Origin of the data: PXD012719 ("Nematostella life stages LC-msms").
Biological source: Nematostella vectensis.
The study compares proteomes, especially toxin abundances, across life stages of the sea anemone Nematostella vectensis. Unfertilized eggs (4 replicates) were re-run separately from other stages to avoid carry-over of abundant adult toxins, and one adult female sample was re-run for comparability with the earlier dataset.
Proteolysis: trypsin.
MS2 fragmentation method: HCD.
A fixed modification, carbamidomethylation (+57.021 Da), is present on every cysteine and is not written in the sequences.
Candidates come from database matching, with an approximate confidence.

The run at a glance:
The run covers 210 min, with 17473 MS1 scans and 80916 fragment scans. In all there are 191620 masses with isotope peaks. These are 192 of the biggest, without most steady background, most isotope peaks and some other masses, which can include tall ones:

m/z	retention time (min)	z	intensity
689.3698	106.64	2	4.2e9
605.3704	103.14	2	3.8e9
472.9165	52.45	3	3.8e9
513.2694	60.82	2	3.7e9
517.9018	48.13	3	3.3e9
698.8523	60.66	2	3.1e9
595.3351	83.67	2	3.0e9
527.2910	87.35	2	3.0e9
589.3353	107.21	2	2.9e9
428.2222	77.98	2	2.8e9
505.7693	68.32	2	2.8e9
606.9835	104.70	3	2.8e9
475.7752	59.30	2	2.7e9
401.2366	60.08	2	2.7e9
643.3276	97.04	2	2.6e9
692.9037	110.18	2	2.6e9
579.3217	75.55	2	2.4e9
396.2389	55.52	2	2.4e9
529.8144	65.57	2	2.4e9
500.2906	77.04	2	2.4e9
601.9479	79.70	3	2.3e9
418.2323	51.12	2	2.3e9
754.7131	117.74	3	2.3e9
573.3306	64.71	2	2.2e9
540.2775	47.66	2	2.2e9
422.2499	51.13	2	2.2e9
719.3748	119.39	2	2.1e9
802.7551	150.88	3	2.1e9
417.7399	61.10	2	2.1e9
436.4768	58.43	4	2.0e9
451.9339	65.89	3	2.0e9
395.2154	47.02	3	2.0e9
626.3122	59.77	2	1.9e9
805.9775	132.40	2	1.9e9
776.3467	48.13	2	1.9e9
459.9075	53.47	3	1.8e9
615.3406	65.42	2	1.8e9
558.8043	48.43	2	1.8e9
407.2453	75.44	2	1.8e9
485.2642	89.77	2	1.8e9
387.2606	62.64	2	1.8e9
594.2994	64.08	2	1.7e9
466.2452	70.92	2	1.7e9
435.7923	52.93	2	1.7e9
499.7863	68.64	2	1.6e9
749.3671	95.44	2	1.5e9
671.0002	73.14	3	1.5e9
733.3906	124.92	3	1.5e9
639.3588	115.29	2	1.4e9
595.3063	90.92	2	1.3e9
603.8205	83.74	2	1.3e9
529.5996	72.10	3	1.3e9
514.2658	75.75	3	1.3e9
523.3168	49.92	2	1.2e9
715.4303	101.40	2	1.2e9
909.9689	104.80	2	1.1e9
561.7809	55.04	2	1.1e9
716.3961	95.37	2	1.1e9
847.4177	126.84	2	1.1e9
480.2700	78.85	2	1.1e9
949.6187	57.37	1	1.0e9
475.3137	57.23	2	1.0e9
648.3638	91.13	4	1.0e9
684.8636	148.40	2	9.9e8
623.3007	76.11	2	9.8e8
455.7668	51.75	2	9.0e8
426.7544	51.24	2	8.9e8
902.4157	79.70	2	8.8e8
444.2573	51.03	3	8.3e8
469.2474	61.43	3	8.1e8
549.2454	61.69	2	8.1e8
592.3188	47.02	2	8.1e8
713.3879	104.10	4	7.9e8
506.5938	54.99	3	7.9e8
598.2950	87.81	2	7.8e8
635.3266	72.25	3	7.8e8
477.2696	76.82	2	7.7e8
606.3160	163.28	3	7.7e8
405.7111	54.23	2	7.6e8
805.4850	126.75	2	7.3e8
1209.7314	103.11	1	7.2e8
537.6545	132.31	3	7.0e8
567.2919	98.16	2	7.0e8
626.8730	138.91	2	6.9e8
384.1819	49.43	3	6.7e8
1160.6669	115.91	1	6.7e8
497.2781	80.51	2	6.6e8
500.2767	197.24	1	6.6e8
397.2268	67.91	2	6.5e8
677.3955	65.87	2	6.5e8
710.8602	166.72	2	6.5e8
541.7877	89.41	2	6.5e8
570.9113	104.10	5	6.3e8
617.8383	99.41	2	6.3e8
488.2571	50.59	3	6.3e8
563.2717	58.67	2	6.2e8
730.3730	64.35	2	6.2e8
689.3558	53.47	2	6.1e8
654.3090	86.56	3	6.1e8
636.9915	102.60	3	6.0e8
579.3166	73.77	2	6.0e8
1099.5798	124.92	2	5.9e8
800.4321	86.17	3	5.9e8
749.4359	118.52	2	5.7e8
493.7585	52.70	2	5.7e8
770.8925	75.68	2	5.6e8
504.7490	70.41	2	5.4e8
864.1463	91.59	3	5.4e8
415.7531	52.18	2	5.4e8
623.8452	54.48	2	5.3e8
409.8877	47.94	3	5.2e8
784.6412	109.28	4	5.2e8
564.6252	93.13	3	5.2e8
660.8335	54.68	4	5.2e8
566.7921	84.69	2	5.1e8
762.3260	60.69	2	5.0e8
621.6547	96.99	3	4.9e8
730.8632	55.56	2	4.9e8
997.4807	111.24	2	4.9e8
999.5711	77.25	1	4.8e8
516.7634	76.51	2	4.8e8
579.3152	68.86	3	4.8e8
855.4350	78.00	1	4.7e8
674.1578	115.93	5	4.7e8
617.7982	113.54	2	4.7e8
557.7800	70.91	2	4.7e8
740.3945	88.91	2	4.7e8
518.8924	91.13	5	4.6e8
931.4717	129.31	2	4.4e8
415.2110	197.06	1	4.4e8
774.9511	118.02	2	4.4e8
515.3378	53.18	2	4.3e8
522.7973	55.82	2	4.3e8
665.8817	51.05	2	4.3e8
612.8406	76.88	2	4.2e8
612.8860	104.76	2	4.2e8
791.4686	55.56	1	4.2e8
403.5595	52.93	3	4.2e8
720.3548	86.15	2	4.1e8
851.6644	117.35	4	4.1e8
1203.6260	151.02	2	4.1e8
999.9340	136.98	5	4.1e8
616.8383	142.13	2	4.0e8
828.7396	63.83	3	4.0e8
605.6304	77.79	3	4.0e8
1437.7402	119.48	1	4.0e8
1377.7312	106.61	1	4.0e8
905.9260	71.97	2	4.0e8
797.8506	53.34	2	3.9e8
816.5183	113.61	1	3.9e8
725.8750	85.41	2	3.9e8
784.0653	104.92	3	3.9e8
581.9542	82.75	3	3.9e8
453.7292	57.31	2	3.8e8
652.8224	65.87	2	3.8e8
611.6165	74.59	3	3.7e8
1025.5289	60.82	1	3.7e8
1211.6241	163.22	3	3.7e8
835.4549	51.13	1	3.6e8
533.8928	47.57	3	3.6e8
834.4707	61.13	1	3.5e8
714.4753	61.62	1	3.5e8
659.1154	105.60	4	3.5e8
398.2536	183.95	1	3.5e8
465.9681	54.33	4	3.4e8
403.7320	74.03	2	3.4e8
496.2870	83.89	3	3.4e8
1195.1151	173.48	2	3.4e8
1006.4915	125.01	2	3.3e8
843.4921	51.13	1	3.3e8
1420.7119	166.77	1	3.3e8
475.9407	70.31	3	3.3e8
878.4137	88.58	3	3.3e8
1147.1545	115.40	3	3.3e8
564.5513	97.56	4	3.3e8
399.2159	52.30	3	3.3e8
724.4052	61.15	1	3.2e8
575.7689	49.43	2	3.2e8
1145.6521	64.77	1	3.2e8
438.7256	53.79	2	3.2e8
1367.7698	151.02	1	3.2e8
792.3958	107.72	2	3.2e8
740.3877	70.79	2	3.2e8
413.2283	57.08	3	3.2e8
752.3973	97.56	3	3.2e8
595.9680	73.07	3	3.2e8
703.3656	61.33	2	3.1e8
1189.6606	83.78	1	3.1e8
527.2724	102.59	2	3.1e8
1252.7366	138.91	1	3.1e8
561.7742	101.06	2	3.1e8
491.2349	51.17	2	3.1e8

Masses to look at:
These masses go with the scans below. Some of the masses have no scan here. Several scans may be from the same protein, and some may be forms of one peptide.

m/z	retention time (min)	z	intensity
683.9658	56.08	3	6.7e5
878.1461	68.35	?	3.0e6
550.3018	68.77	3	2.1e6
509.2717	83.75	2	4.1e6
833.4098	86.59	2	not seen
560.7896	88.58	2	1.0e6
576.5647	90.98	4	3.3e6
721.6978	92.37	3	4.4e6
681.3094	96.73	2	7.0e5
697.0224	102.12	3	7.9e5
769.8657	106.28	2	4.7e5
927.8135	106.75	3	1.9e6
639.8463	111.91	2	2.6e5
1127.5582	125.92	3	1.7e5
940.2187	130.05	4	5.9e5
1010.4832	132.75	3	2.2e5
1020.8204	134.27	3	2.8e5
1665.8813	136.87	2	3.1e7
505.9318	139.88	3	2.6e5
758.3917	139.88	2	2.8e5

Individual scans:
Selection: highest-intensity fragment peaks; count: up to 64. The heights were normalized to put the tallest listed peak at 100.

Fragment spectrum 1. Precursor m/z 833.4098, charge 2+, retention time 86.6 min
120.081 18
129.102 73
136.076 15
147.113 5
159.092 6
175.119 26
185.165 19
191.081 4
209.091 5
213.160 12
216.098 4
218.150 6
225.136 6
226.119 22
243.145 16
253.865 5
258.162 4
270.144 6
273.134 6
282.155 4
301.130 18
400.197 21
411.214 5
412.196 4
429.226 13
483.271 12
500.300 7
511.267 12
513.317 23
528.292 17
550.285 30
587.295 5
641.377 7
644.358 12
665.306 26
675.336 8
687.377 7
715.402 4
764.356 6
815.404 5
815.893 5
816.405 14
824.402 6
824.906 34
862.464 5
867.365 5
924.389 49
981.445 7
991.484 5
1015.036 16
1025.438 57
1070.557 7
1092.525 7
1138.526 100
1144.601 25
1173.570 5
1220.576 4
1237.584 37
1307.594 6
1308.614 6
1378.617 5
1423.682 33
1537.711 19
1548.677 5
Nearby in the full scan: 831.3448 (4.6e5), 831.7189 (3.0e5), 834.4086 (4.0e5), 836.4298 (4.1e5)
Call: KNWVLTGSDDMMLR
Confidence in the match: firm, 99%
Next best: nothing close
Source protein: Coatomer subunit beta' (NEMVEDRAFT_v1g239070, A7RL77)
Ion assignments:
- 175.12: y(1) +R
- 550.29: y(4) +MML
- 665.31: y(5) +D
- 867.37: y(7) +SD
- 924.39: y(8) +G
- 1025.44: y(9) +T
- 1138.53: y(10) +L
- 1237.58: y(11) +V
- 1423.68: y(12) +W
- 1537.71: y(13) +N
- 243.15: b(2) +KN
- 429.23: b(3) +W
- 528.29: b(4) +V
- 641.38: b(5) +L
- 1378.62: b(12)
- 1220.58: y(11)-NH3
- 225.14: b(2)-H2O
- 226.12: b(2)-NH3
- 411.21: b(3)-H2O
- 412.20: b(3)-NH3
- 511.27: b(4)-NH3
- 500.30: a(4)
- 824.40: precursor-H2O++
- 185.17: internal VL-CO
- 213.16: internal VL
- 273.13: internal NW-CO
- 301.13: internal NW
- 400.20: internal NWV
- 159.09: imm(W)

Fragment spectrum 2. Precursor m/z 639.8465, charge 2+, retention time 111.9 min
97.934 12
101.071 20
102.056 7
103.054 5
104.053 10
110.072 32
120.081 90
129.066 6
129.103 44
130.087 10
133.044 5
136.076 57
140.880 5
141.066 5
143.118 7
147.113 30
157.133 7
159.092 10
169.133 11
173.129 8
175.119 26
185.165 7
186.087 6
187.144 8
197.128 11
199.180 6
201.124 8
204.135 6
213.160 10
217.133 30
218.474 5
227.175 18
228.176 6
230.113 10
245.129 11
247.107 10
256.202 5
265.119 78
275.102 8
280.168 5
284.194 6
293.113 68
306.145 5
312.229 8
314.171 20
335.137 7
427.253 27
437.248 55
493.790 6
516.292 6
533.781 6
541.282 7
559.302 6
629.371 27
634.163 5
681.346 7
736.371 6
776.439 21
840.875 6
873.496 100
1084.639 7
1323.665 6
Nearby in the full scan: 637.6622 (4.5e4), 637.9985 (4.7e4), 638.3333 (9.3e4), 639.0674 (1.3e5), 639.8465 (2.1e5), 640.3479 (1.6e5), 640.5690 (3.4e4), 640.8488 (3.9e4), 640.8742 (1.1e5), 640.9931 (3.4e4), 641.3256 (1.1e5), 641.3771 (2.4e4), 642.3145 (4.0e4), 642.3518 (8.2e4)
Call: EYLPFLNNLR
Confidence in the match: firm, 99%
Next best: nothing close
Source protein: Elongator complex protein 1 (NEMVEDRAFT_v1g189570, A7SGD5)
Ion assignments:
- 175.12: y(1) +R
- 516.29: y(4) +NNL
- 629.37: y(5) +L
- 776.44: y(6) +F
- 873.50: y(7) +P
- 437.25: y(7)++
- 493.79: y(8)++ +L
- 293.11: b(2) +EY
- 275.10: b(2)-H2O
- 102.06: a(1)
- 265.12: a(2)
- 217.13: internal PF-CO
- 245.13: internal PF
- 120.08: imm(F)
- 136.08: imm(Y)

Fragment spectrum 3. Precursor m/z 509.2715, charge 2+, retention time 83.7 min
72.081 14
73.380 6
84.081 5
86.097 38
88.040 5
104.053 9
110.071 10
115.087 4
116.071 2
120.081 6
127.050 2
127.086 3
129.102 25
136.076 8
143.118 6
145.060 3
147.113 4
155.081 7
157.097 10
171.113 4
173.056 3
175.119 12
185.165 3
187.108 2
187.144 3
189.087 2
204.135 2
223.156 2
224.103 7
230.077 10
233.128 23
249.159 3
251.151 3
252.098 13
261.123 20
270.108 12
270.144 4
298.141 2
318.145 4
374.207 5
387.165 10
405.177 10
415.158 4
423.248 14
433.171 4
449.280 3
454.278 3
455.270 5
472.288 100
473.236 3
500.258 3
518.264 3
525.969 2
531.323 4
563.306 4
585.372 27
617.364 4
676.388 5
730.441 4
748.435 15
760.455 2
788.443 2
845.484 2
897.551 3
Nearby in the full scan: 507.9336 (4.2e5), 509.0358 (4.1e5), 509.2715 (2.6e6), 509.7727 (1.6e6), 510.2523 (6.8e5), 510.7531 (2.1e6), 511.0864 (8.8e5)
Call: DGPYLPSLR
Confidence in the match: firm, 99%
Next best: nothing close
Source protein: Pre-PUA domain-containing protein (NEMVEDRAFT_v1g5623, A7T6F7)
Ion assignments:
- 175.12: y(1) +R
- 472.29: y(4) +PSL
- 585.37: y(5) +L
- 748.44: y(6) +Y
- 845.48: y(7) +P
- 423.25: y(7)++
- 173.06: b(2) +DG
- 270.11: b(3) +P
- 433.17: b(4) +Y
- 454.28: y(4)-H2O
- 252.10: b(3)-H2O
- 415.16: b(4)-H2O
- 88.04: a(1)
- 145.06: a(2)
- 405.18: a(4)
- 127.09: internal GP-CO
- 155.08: internal GP
- 233.13: internal PY-CO
- 261.12: internal PY
- 318.15: internal GPY
- 374.21: internal PYL
- 86.10: imm(L/I)
- 136.08: imm(Y)

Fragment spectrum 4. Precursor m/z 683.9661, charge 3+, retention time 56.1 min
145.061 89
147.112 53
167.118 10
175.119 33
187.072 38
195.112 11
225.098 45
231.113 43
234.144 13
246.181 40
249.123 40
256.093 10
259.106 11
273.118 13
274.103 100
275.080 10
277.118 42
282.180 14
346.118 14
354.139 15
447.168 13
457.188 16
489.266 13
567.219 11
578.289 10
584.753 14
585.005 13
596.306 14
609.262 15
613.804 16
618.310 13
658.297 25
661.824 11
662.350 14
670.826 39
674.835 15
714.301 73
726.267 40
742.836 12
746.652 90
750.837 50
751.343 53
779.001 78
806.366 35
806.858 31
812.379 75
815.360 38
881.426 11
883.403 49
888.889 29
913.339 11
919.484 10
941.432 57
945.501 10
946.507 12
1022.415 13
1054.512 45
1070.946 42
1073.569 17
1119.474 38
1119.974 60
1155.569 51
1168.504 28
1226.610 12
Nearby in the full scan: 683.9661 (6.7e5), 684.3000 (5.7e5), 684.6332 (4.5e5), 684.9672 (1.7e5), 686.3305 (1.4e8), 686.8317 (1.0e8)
Call: SGEFECNATLEGHENEVK
Confidence in the match: firm, 99%
Next best: nothing close
Source protein: Probable cytosolic iron-sulfur protein assembly protein CIAO1 homolog (v1g226592, A7RWD2)
Ion assignments:
- 147.11: y(1) +K
- 246.18: y(2) +V
- 489.27: y(4) +NE
- 618.31: y(5) +E
- 812.38: y(7) +GH
- 941.43: y(8) +E
- 1054.51: y(9) +L
- 1155.57: y(10) +T
- 578.29: y(10)++
- 1226.61: y(11) +A
- 613.80: y(11)++
- 670.83: y(12)++ +N
- 750.84: y(13)++ +C
- 815.36: y(14)++ +E
- 888.89: y(15)++ +F
- 145.06: b(2) +SG
- 274.10: b(3) +E
- 661.82: y(12)-H2O++
- 806.37: y(14)-H2O++
- 806.86: y(14)-NH3++
- 256.09: b(3)-H2O
- 187.07: internal GE
- 249.12: internal EF-CO
- 259.11: internal EF-H2O
- 275.08: internal CN
- 277.12: internal EF
- 346.12: internal CNA
- 447.17: internal CNAT
- 751.34: y(13)++ M+1

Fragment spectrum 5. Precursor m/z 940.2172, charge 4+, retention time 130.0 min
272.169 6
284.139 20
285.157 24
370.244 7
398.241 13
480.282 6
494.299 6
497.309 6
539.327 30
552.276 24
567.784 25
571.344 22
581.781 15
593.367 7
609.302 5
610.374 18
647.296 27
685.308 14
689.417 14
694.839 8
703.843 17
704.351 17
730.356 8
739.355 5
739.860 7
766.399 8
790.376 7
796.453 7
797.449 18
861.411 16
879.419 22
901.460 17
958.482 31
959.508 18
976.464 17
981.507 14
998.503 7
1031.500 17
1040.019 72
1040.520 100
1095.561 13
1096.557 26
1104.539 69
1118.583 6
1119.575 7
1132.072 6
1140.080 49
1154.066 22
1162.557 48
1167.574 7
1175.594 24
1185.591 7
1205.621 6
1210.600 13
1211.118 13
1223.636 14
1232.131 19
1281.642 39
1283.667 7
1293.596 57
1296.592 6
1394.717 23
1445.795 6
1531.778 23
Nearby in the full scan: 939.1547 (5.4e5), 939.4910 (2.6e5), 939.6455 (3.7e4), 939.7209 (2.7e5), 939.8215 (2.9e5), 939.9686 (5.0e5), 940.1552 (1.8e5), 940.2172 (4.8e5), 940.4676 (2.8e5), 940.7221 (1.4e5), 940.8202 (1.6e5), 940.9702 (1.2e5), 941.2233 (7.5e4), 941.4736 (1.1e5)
Call: SVDIHPTEPWMLASLYNGNVHIWNYESQTLIK as its M+2 isotope
Confidence in the match: firm, 99%
Next best: nothing close
Source protein: Coatomer subunit beta' (NEMVEDRAFT_v1g239070, A7RL77)
Ion assignments:
- 689.42: y(6)
- 981.51: y(8) +YE
- 1095.56: y(9) +N
- 1281.64: y(10) +W
- 1394.72: y(11) +I
- 1531.78: y(12) +H
- 766.40: y(12)++
- 901.46: y(15)++ +GNV
- 958.48: y(16)++ +N
- 1040.02: y(17)++ +Y
- 1096.56: y(18)++ +L
- 1140.08: y(19)++ +S
- 1175.59: y(20)++ +A
- 1232.13: y(21)++ +L
- 1223.64: y(31)+++
- 552.28: b(5)
- 879.42: b(8) +PTE
- 976.46: b(9) +P
- 1162.56: b(10) +W
- 581.78: b(10)++
- 1293.60: b(11) +M
- 647.30: b(11)++
- 703.84: b(12)++ +L
- 739.36: b(13)++ +A
- 1031.50: y(17)-NH3++
- 861.41: b(8)-H2O
- 694.84: b(12)-H2O++
- 730.36: b(13)-H2O++
- 1104.54: b(20)-NH3++
- 284.14: internal PW
- 704.35: b(12)++ M+1
- 739.86: b(13)++ M+1
- 1040.52: y(17)++ M+1

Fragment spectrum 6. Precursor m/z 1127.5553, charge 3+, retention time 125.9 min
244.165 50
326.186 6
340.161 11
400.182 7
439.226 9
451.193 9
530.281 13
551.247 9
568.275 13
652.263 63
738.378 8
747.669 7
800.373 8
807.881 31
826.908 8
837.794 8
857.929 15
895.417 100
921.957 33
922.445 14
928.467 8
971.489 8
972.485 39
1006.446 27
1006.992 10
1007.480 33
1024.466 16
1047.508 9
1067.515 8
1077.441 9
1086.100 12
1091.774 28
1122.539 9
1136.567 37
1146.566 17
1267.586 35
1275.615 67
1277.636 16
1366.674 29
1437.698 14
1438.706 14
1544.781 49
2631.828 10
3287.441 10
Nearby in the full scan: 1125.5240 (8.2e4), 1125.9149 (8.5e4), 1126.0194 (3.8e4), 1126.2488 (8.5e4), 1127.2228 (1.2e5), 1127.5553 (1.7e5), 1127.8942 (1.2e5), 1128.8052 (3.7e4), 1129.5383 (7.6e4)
Call: YCVRPNSGIVEPNGAVEVAVMLQPFEYDPK as its M+2 isotope
Confidence in the match: fair, 80%
Next best: YCVRPNSGIVEPN(+0.98)GAVEVAVMLQPFEYDPK as its M+1 isotope [speculative, 10%]
Source protein: MSP domain-containing protein (NEMVEDRAFT_v1g111113, A7SAN7)
Ion assignments (top candidate):
- 244.17: y(2) +PK
- 895.42: y(7)
- 1136.57: y(9) +LQ
- 1267.59: y(10) +M
- 1366.67: y(11) +V
- 1437.70: y(12) +A
- 1047.51: b(9)
- 1146.57: b(10) +V
- 1275.62: b(11) +E
- 807.88: b(15)++
- 921.96: b(17)++ +VE
- 971.49: b(18)++ +V
- 1006.99: b(19)++ +A
- 1006.45: y(8)-NH3
- 340.16: internal PNGA
- 439.23: internal PNGAV
- 568.28: internal PNGAVE
- 652.26: internal PFEYD
- 1438.71: y(12) M+1

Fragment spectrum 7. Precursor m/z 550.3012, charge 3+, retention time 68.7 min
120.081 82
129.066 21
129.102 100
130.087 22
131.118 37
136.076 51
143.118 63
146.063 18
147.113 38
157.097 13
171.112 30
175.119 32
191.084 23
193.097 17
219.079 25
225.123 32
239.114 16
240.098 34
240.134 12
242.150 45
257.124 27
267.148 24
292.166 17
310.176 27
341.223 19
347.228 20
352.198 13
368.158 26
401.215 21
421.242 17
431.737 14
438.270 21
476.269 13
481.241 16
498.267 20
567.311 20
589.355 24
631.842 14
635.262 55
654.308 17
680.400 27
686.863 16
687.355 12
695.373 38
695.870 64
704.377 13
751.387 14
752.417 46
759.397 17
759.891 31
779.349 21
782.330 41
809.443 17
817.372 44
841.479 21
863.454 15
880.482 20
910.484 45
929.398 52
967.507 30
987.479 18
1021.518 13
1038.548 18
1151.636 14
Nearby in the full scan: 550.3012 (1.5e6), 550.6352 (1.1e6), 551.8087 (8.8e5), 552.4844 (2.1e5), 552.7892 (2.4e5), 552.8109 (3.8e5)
Call: IQQQLQTELEKYK
Confidence in the match: firm, 99%
Next best: nothing close
Source protein: Prefoldin subunit 6 (NEMVEDRAFT_v1g248362, A7T0K8)
Ion assignments:
- 147.11: y(1) +K
- 310.18: y(2) +Y
- 438.27: y(3) +K
- 567.31: y(4) +E
- 680.40: y(5) +L
- 809.44: y(6) +E
- 910.48: y(7) +T
- 1038.55: y(8) +Q
- 1151.64: y(9) +L
- 704.38: y(11)++ +QQ
- 242.15: b(2) +IQ
- 498.27: b(4) +QQ
- 129.10: y(1)-H2O
- 130.09: y(1)-NH3
- 292.17: y(2)-H2O
- 421.24: y(3)-NH3
- 1021.52: y(8)-NH3
- 631.84: y(10)-NH3++
- 695.37: y(11)-H2O++
- 695.87: y(11)-NH3++
- 759.40: y(12)-H2O++
- 759.89: y(12)-NH3++
- 225.12: b(2)-NH3
- 352.20: b(3)-H2O
- 481.24: b(4)-NH3
- 136.08: imm(Y)

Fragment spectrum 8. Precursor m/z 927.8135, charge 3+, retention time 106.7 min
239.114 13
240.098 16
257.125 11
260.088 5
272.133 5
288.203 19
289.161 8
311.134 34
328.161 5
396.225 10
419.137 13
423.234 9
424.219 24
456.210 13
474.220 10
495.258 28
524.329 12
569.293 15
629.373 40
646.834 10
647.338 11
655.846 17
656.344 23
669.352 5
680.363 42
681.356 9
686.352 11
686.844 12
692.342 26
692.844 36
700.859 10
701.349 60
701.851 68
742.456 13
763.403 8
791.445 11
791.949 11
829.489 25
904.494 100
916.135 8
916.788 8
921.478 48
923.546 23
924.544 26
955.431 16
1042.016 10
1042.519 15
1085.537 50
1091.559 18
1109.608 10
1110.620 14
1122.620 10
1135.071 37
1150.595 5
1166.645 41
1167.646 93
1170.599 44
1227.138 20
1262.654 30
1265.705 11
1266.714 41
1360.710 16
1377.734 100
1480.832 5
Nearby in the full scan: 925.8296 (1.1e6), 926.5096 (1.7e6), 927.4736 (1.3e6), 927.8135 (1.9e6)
Call: QQALAVSCDPEHRFELAIQLGELR as its M+1 isotope
Confidence in the match: good, 90%
Next best: nothing close
Source protein: Coatomer subunit beta' (NEMVEDRAFT_v1g239070, A7RL77)
Ion assignments:
- 288.20: y(2) +LR
- 791.45: y(13)++
- 904.49: y(15)++ +PE
- 1042.02: y(17)++ +CD
- 1085.54: y(18)++ +S
- 1135.07: y(19)++ +V
- 1170.60: y(20)++ +A
- 1227.14: y(21)++ +L
- 1262.65: y(22)++ +A
- 257.13: b(2) +QQ
- 328.16: b(3) +A
- 239.11: b(2)-H2O
- 240.10: b(2)-NH3
- 311.13: b(3)-NH3
- 423.23: b(4)-H2O
- 424.22: b(4)-NH3
- 495.26: b(5)-NH3
- 681.36: b(7)-NH3
- 955.43: b(9)-H2O
- 921.48: precursor-H2O+++
- 791.95: y(13)++ M+1
- 1042.52: y(17)++ M+1

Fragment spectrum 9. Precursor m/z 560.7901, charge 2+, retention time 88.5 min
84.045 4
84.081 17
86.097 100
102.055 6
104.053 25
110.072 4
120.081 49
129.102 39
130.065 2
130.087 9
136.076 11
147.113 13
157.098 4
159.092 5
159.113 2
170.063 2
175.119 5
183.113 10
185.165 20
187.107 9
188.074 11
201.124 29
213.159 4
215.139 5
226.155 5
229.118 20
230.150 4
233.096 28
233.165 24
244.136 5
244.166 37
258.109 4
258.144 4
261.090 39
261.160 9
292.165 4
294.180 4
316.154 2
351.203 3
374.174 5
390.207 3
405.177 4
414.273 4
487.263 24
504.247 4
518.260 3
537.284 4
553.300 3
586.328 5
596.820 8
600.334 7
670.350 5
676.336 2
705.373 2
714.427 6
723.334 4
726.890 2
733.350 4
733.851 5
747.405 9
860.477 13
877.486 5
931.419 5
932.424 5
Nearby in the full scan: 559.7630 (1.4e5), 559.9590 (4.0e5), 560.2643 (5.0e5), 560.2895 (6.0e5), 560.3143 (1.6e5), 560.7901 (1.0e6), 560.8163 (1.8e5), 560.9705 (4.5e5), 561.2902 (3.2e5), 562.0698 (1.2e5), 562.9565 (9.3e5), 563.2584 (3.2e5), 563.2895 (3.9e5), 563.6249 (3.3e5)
Call: MELFADAVPK
Confidence in the match: firm, 99%
Next best: nothing close
Source protein: Peptidyl-prolyl cis-trans isomerase (NEMVEDRAFT_v1g165372, A7S1Q9)
Ion assignments:
- 147.11: y(1) +K
- 244.17: y(2) +P
- 414.27: y(4) +AV
- 600.33: y(6) +AD
- 747.41: y(7) +F
- 860.48: y(8) +L
- 261.09: b(2) +ME
- 374.17: b(3) +L
- 129.10: y(1)-H2O
- 130.09: y(1)-NH3
- 226.16: y(2)-H2O
- 233.10: a(2)
- 233.17: internal LF-CO
- 258.11: internal ADA
- 261.16: internal LF
- 405.18: internal FADA
- 84.05: imm(E-H2O)
- 84.08: imm(K-NH3)
- 86.10: imm(L/I)
- 102.06: imm(E)
- 104.05: imm(M)
- 120.08: imm(F)

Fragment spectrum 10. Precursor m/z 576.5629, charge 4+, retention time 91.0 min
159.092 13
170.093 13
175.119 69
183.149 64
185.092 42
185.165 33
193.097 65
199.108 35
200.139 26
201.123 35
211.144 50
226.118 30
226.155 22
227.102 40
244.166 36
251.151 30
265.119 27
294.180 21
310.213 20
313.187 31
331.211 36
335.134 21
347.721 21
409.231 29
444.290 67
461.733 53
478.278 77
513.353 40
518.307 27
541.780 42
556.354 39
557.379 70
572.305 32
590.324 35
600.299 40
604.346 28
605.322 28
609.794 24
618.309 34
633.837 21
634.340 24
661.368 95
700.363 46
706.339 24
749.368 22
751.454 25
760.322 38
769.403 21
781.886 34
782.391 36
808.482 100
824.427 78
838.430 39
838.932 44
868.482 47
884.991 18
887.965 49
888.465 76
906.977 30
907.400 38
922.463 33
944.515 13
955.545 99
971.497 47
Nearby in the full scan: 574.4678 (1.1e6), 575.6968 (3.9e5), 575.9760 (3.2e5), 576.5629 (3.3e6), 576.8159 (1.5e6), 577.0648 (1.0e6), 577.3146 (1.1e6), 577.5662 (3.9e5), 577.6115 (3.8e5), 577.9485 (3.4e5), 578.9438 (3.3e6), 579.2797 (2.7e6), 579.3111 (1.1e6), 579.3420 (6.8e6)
Call: KSFKPEFGAENIFGGHLLGVR
Confidence in the match: firm, 99%
Next best: nothing close
Source protein: Coatomer subunit beta' (NEMVEDRAFT_v1g239070, A7RL77)
Ion assignments:
- 175.12: y(1) +R
- 331.21: y(3) +GV
- 444.29: y(4) +L
- 557.38: y(5) +L
- 347.72: y(6)++ +H
- 751.45: y(7) +G
- 808.48: y(8) +G
- 955.55: y(9) +F
- 478.28: y(9)++
- 906.98: y(17)++
- 618.31: b(11)++
- 199.11: b(2)-NH3
- 700.36: b(6)-NH3
- 609.79: b(11)-NH3++
- 572.31: precursor-NH3++++

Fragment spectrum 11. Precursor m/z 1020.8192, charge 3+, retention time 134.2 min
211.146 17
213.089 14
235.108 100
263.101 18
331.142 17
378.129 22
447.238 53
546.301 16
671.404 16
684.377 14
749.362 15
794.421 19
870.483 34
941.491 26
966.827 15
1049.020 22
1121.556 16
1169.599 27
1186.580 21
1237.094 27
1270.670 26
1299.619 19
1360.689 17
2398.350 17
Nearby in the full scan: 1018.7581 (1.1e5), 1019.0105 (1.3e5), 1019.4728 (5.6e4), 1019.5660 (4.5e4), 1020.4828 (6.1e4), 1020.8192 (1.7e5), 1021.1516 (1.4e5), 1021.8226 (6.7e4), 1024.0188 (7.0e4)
Call: DFDPITEFPIHTAEFGQDEPINVGWGK as its M+1 isotope
Confidence in the match: good, 90%
Next best: nothing close
Source protein: Elongator complex protein 1 (NEMVEDRAFT_v1g189570, A7SGD5)
Ion assignments:
- 447.24: y(4)
- 546.30: y(5) +V
- 870.48: y(8) +PIN
- 1299.62: y(12)
- 1121.56: y(20)++
- 263.10: b(2) +DF
- 378.13: b(3) +D
- 235.11: a(2)
- 211.15: internal PI

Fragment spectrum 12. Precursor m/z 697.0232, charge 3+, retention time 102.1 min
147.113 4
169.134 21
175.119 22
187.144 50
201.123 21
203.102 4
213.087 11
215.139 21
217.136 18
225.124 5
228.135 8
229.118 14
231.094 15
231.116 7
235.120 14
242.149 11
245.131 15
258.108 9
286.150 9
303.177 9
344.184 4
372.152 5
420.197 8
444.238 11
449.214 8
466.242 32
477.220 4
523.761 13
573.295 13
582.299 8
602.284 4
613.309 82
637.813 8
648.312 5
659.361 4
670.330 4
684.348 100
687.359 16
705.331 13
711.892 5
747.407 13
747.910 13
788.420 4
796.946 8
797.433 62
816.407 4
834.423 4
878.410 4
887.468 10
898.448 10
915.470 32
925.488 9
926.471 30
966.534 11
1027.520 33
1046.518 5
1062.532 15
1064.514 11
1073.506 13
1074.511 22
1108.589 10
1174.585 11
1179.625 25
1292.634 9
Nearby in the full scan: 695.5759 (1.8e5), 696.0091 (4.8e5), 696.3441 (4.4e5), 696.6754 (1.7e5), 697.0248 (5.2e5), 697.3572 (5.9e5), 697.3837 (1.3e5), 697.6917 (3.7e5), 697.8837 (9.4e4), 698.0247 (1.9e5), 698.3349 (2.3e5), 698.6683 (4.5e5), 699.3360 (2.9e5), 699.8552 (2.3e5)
Call: VEPHANGPLFTELAFYQR
Confidence in the match: firm, 99%
Next best: nothing close
Source protein: non-specific serine/threonine protein kinase (NEMVEDRAFT_v1g12051, A7SXP0)
Ion assignments:
- 175.12: y(1) +R
- 303.18: y(2) +Q
- 466.24: y(3) +Y
- 613.31: y(4) +F
- 684.35: y(5) +A
- 797.43: y(6) +L
- 926.47: y(7) +E
- 1027.52: y(8) +T
- 1174.59: y(9) +F
- 229.12: b(2) +VE
- 648.31: b(6)
- 705.33: b(7) +G
- 915.47: b(9) +PL
- 1062.53: b(10) +F
- 582.30: b(11)++ +T
- 1292.63: b(12) +E
- 286.15: y(2)-NH3
- 449.21: y(3)-NH3
- 898.45: b(9)-NH3
- 573.30: b(11)-H2O++
- 637.81: b(12)-H2O++
- 201.12: a(2)
- 235.12: internal PH
- 344.18: internal TEL
- 420.20: internal PHAN
- 477.22: internal PHANG

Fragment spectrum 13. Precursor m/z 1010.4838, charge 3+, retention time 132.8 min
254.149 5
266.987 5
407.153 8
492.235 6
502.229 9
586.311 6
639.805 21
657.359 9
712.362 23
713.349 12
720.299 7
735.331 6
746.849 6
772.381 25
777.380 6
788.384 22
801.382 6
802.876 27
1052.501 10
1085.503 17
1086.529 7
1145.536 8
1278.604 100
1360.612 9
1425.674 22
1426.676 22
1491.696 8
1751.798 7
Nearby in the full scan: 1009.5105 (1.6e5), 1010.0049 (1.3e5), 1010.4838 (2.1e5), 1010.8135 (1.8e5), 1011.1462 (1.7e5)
Call: KAADSLADPSEYENLFPEFQEAVMAEK
Confidence in the match: good, 90%
Next best: nothing close
Source protein: Coatomer subunit beta' (NEMVEDRAFT_v1g239070, A7RL77)
Ion assignments:
- 777.38: y(7)
- 1052.50: y(9) +FQ
- 1278.60: y(11) +PE
- 639.81: y(11)++
- 1425.67: y(12) +F
- 713.35: y(12)++
- 586.31: b(6)
- 657.36: b(7) +A
- 772.38: b(8) +D
- 1085.50: b(11) +PSE
- 802.88: b(15)++
- 1751.80: b(16) +F
- 254.15: b(3)-NH3
- 1360.61: b(13)-NH3
- 407.15: internal YEN
- 502.23: internal PEFQ
- 1426.68: y(12) M+1

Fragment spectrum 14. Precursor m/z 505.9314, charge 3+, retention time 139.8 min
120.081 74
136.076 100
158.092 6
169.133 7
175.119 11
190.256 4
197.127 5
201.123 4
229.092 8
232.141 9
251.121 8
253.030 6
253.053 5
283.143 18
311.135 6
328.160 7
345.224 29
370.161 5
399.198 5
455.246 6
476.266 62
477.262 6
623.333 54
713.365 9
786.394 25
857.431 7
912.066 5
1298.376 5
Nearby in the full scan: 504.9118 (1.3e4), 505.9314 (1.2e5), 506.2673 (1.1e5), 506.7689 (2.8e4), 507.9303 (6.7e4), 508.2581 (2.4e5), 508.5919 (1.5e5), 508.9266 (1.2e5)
Call: NNVAFLAYFMLGR
Confidence in the match: firm, 99%
Next best: nothing close
Source protein: Coatomer subunit beta' (NEMVEDRAFT_v1g239070, A7RL77)
Ion assignments:
- 175.12: y(1) +R
- 232.14: y(2) +G
- 345.22: y(3) +L
- 476.27: y(4) +M
- 623.33: y(5) +F
- 786.39: y(6) +Y
- 857.43: y(7) +A
- 229.09: b(2) +NN
- 328.16: b(3) +V
- 399.20: b(4) +A
- 158.09: y(1)-NH3
- 311.14: b(3)-NH3
- 713.37: b(7)-NH3
- 120.08: imm(F)
- 136.08: imm(Y)

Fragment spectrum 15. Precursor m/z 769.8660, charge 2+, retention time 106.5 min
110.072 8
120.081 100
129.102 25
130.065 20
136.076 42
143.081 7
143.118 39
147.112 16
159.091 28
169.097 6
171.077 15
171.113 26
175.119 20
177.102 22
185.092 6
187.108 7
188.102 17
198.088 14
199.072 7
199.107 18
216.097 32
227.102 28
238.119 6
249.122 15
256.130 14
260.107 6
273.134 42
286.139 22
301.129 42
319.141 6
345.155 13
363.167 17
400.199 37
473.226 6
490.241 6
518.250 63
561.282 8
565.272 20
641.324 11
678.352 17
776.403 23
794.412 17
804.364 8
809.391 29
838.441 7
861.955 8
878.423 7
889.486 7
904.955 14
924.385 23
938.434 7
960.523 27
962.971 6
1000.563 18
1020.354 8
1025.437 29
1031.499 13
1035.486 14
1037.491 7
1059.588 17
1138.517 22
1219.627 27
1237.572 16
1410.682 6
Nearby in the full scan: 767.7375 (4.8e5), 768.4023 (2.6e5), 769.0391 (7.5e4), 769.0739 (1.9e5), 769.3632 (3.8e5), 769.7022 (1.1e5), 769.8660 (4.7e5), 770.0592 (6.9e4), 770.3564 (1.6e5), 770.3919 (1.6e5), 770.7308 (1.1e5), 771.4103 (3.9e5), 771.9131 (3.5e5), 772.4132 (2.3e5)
Call: NWVLTGSDDMMLR as its M+1 isotope
Confidence in the match: fair, 70%
Next best: another sequence or form [speculative, 30%]
Source protein: Coatomer subunit beta' (NEMVEDRAFT_v1g239070, A7RL77), if the peptide is right
Ion assignments:
- 175.12: y(1) +R
- 924.39: y(8)
- 1025.44: y(9) +T
- 1138.52: y(10) +L
- 1237.57: y(11) +V
- 301.13: b(2) +NW
- 400.20: b(3) +V
- 273.13: a(2)
- 159.09: imm(W)

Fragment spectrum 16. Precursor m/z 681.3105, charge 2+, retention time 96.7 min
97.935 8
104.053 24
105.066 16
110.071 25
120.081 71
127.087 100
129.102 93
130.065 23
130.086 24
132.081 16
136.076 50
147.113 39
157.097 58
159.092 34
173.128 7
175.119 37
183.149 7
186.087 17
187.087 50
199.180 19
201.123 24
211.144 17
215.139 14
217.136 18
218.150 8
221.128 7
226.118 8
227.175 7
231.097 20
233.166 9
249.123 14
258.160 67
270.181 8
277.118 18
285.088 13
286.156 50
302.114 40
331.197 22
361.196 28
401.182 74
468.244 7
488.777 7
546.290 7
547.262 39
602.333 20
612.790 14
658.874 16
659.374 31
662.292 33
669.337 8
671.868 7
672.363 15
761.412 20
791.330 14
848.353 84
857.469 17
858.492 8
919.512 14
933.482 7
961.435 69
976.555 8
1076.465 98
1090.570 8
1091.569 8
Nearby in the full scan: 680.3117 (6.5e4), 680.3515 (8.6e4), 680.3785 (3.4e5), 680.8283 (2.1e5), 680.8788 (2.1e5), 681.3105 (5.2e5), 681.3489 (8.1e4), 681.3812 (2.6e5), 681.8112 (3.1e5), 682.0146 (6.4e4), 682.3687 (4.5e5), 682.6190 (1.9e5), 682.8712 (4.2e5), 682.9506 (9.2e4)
Call: VWDLGEDGEWR
Confidence in the match: firm, 99%
Next best: nothing close
Source protein: SEH1L (NEMVEDRAFT_v1g135849, A7SWT9)
Ion assignments:
- 175.12: y(1) +R
- 361.20: y(2) +W
- 547.26: y(4) +GE
- 662.29: y(5) +D
- 791.33: y(6) +E
- 848.35: y(7) +G
- 961.44: y(8) +L
- 1076.47: y(9) +D
- 286.16: b(2) +VW
- 401.18: b(3) +D
- 258.16: a(2)
- 159.09: imm(W)

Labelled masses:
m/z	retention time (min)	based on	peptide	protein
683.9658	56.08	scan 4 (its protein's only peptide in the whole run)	SGEFECNATLEGHENEVK	v1g226592 (rests on one peptide)
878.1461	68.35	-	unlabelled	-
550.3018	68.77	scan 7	IQQQLQTELEKYK	Prefoldin subunit 6 (A7T0K8)
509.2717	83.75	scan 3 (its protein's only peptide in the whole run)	DGPYLPSLR	Pre-PUA domain-containing protein (A7T6F7) (rests on one peptide)
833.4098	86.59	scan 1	KNWVLTGSDDMMLR	Coatomer subunit beta' (A7RL77)
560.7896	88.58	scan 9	MELFADAVPK	Peptidyl-prolyl cis-trans isomerase (A7S1Q9)
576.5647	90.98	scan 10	KSFKPEFGAENIFGGHLLGVR	Coatomer subunit beta' (A7RL77)
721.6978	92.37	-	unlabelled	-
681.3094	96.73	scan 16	VWDLGEDGEWR	SEH1L (A7SWT9)
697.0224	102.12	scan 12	VEPHANGPLFTELAFYQR	non-specific serine/threonine protein kinase (A7SXP0)
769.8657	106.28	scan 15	NWVLTGSDDMMLR as its M+1 isotope (uncertain)	Coatomer subunit beta' (A7RL77), if the peptide is right
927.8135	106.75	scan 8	QQALAVSCDPEHRFELAIQLGELR as its M+1 isotope	Coatomer subunit beta' (A7RL77)
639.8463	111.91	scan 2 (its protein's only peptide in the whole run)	EYLPFLNNLR	Elongator complex protein 1 (A7SGD5) (rests on one peptide)
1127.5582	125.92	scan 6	YCVRPNSGIVEPNGAVEVAVMLQPFEYDPK as its M+2 isotope (uncertain)	MSP domain-containing protein (A7SAN7)
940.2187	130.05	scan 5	SVDIHPTEPWMLASLYNGNVHIWNYESQTLIK as its M+2 isotope	Coatomer subunit beta' (A7RL77)
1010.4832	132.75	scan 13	KAADSLADPSEYENLFPEFQEAVMAEK	Coatomer subunit beta' (A7RL77)
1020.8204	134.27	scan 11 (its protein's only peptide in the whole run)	DFDPITEFPIHTAEFGQDEPINVGWGK as its M+1 isotope	Elongator complex protein 1 (A7SGD5) (rests on one peptide)
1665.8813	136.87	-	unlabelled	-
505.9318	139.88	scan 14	NNVAFLAYFMLGR	Coatomer subunit beta' (A7RL77)
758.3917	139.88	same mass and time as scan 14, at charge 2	NNVAFLAYFMLGR	Coatomer subunit beta' (A7RL77)

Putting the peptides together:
- Scans 1, 5, 8, 10, 13 and 14: 6 peptides of Coatomer subunit beta' (NEMVEDRAFT_v1g239070, A7RL77). These scans cover residues 20-51, 69-82, 421-441, 631-654, 724-736 and 782-808 of its 966 residues. Scan 15 may belong here too.
- Scans 2 and 11: 2 peptides of Elongator complex protein 1 (NEMVEDRAFT_v1g189570, A7SGD5). These scans cover residues 139-165 and 901-910 of its 1280 residues.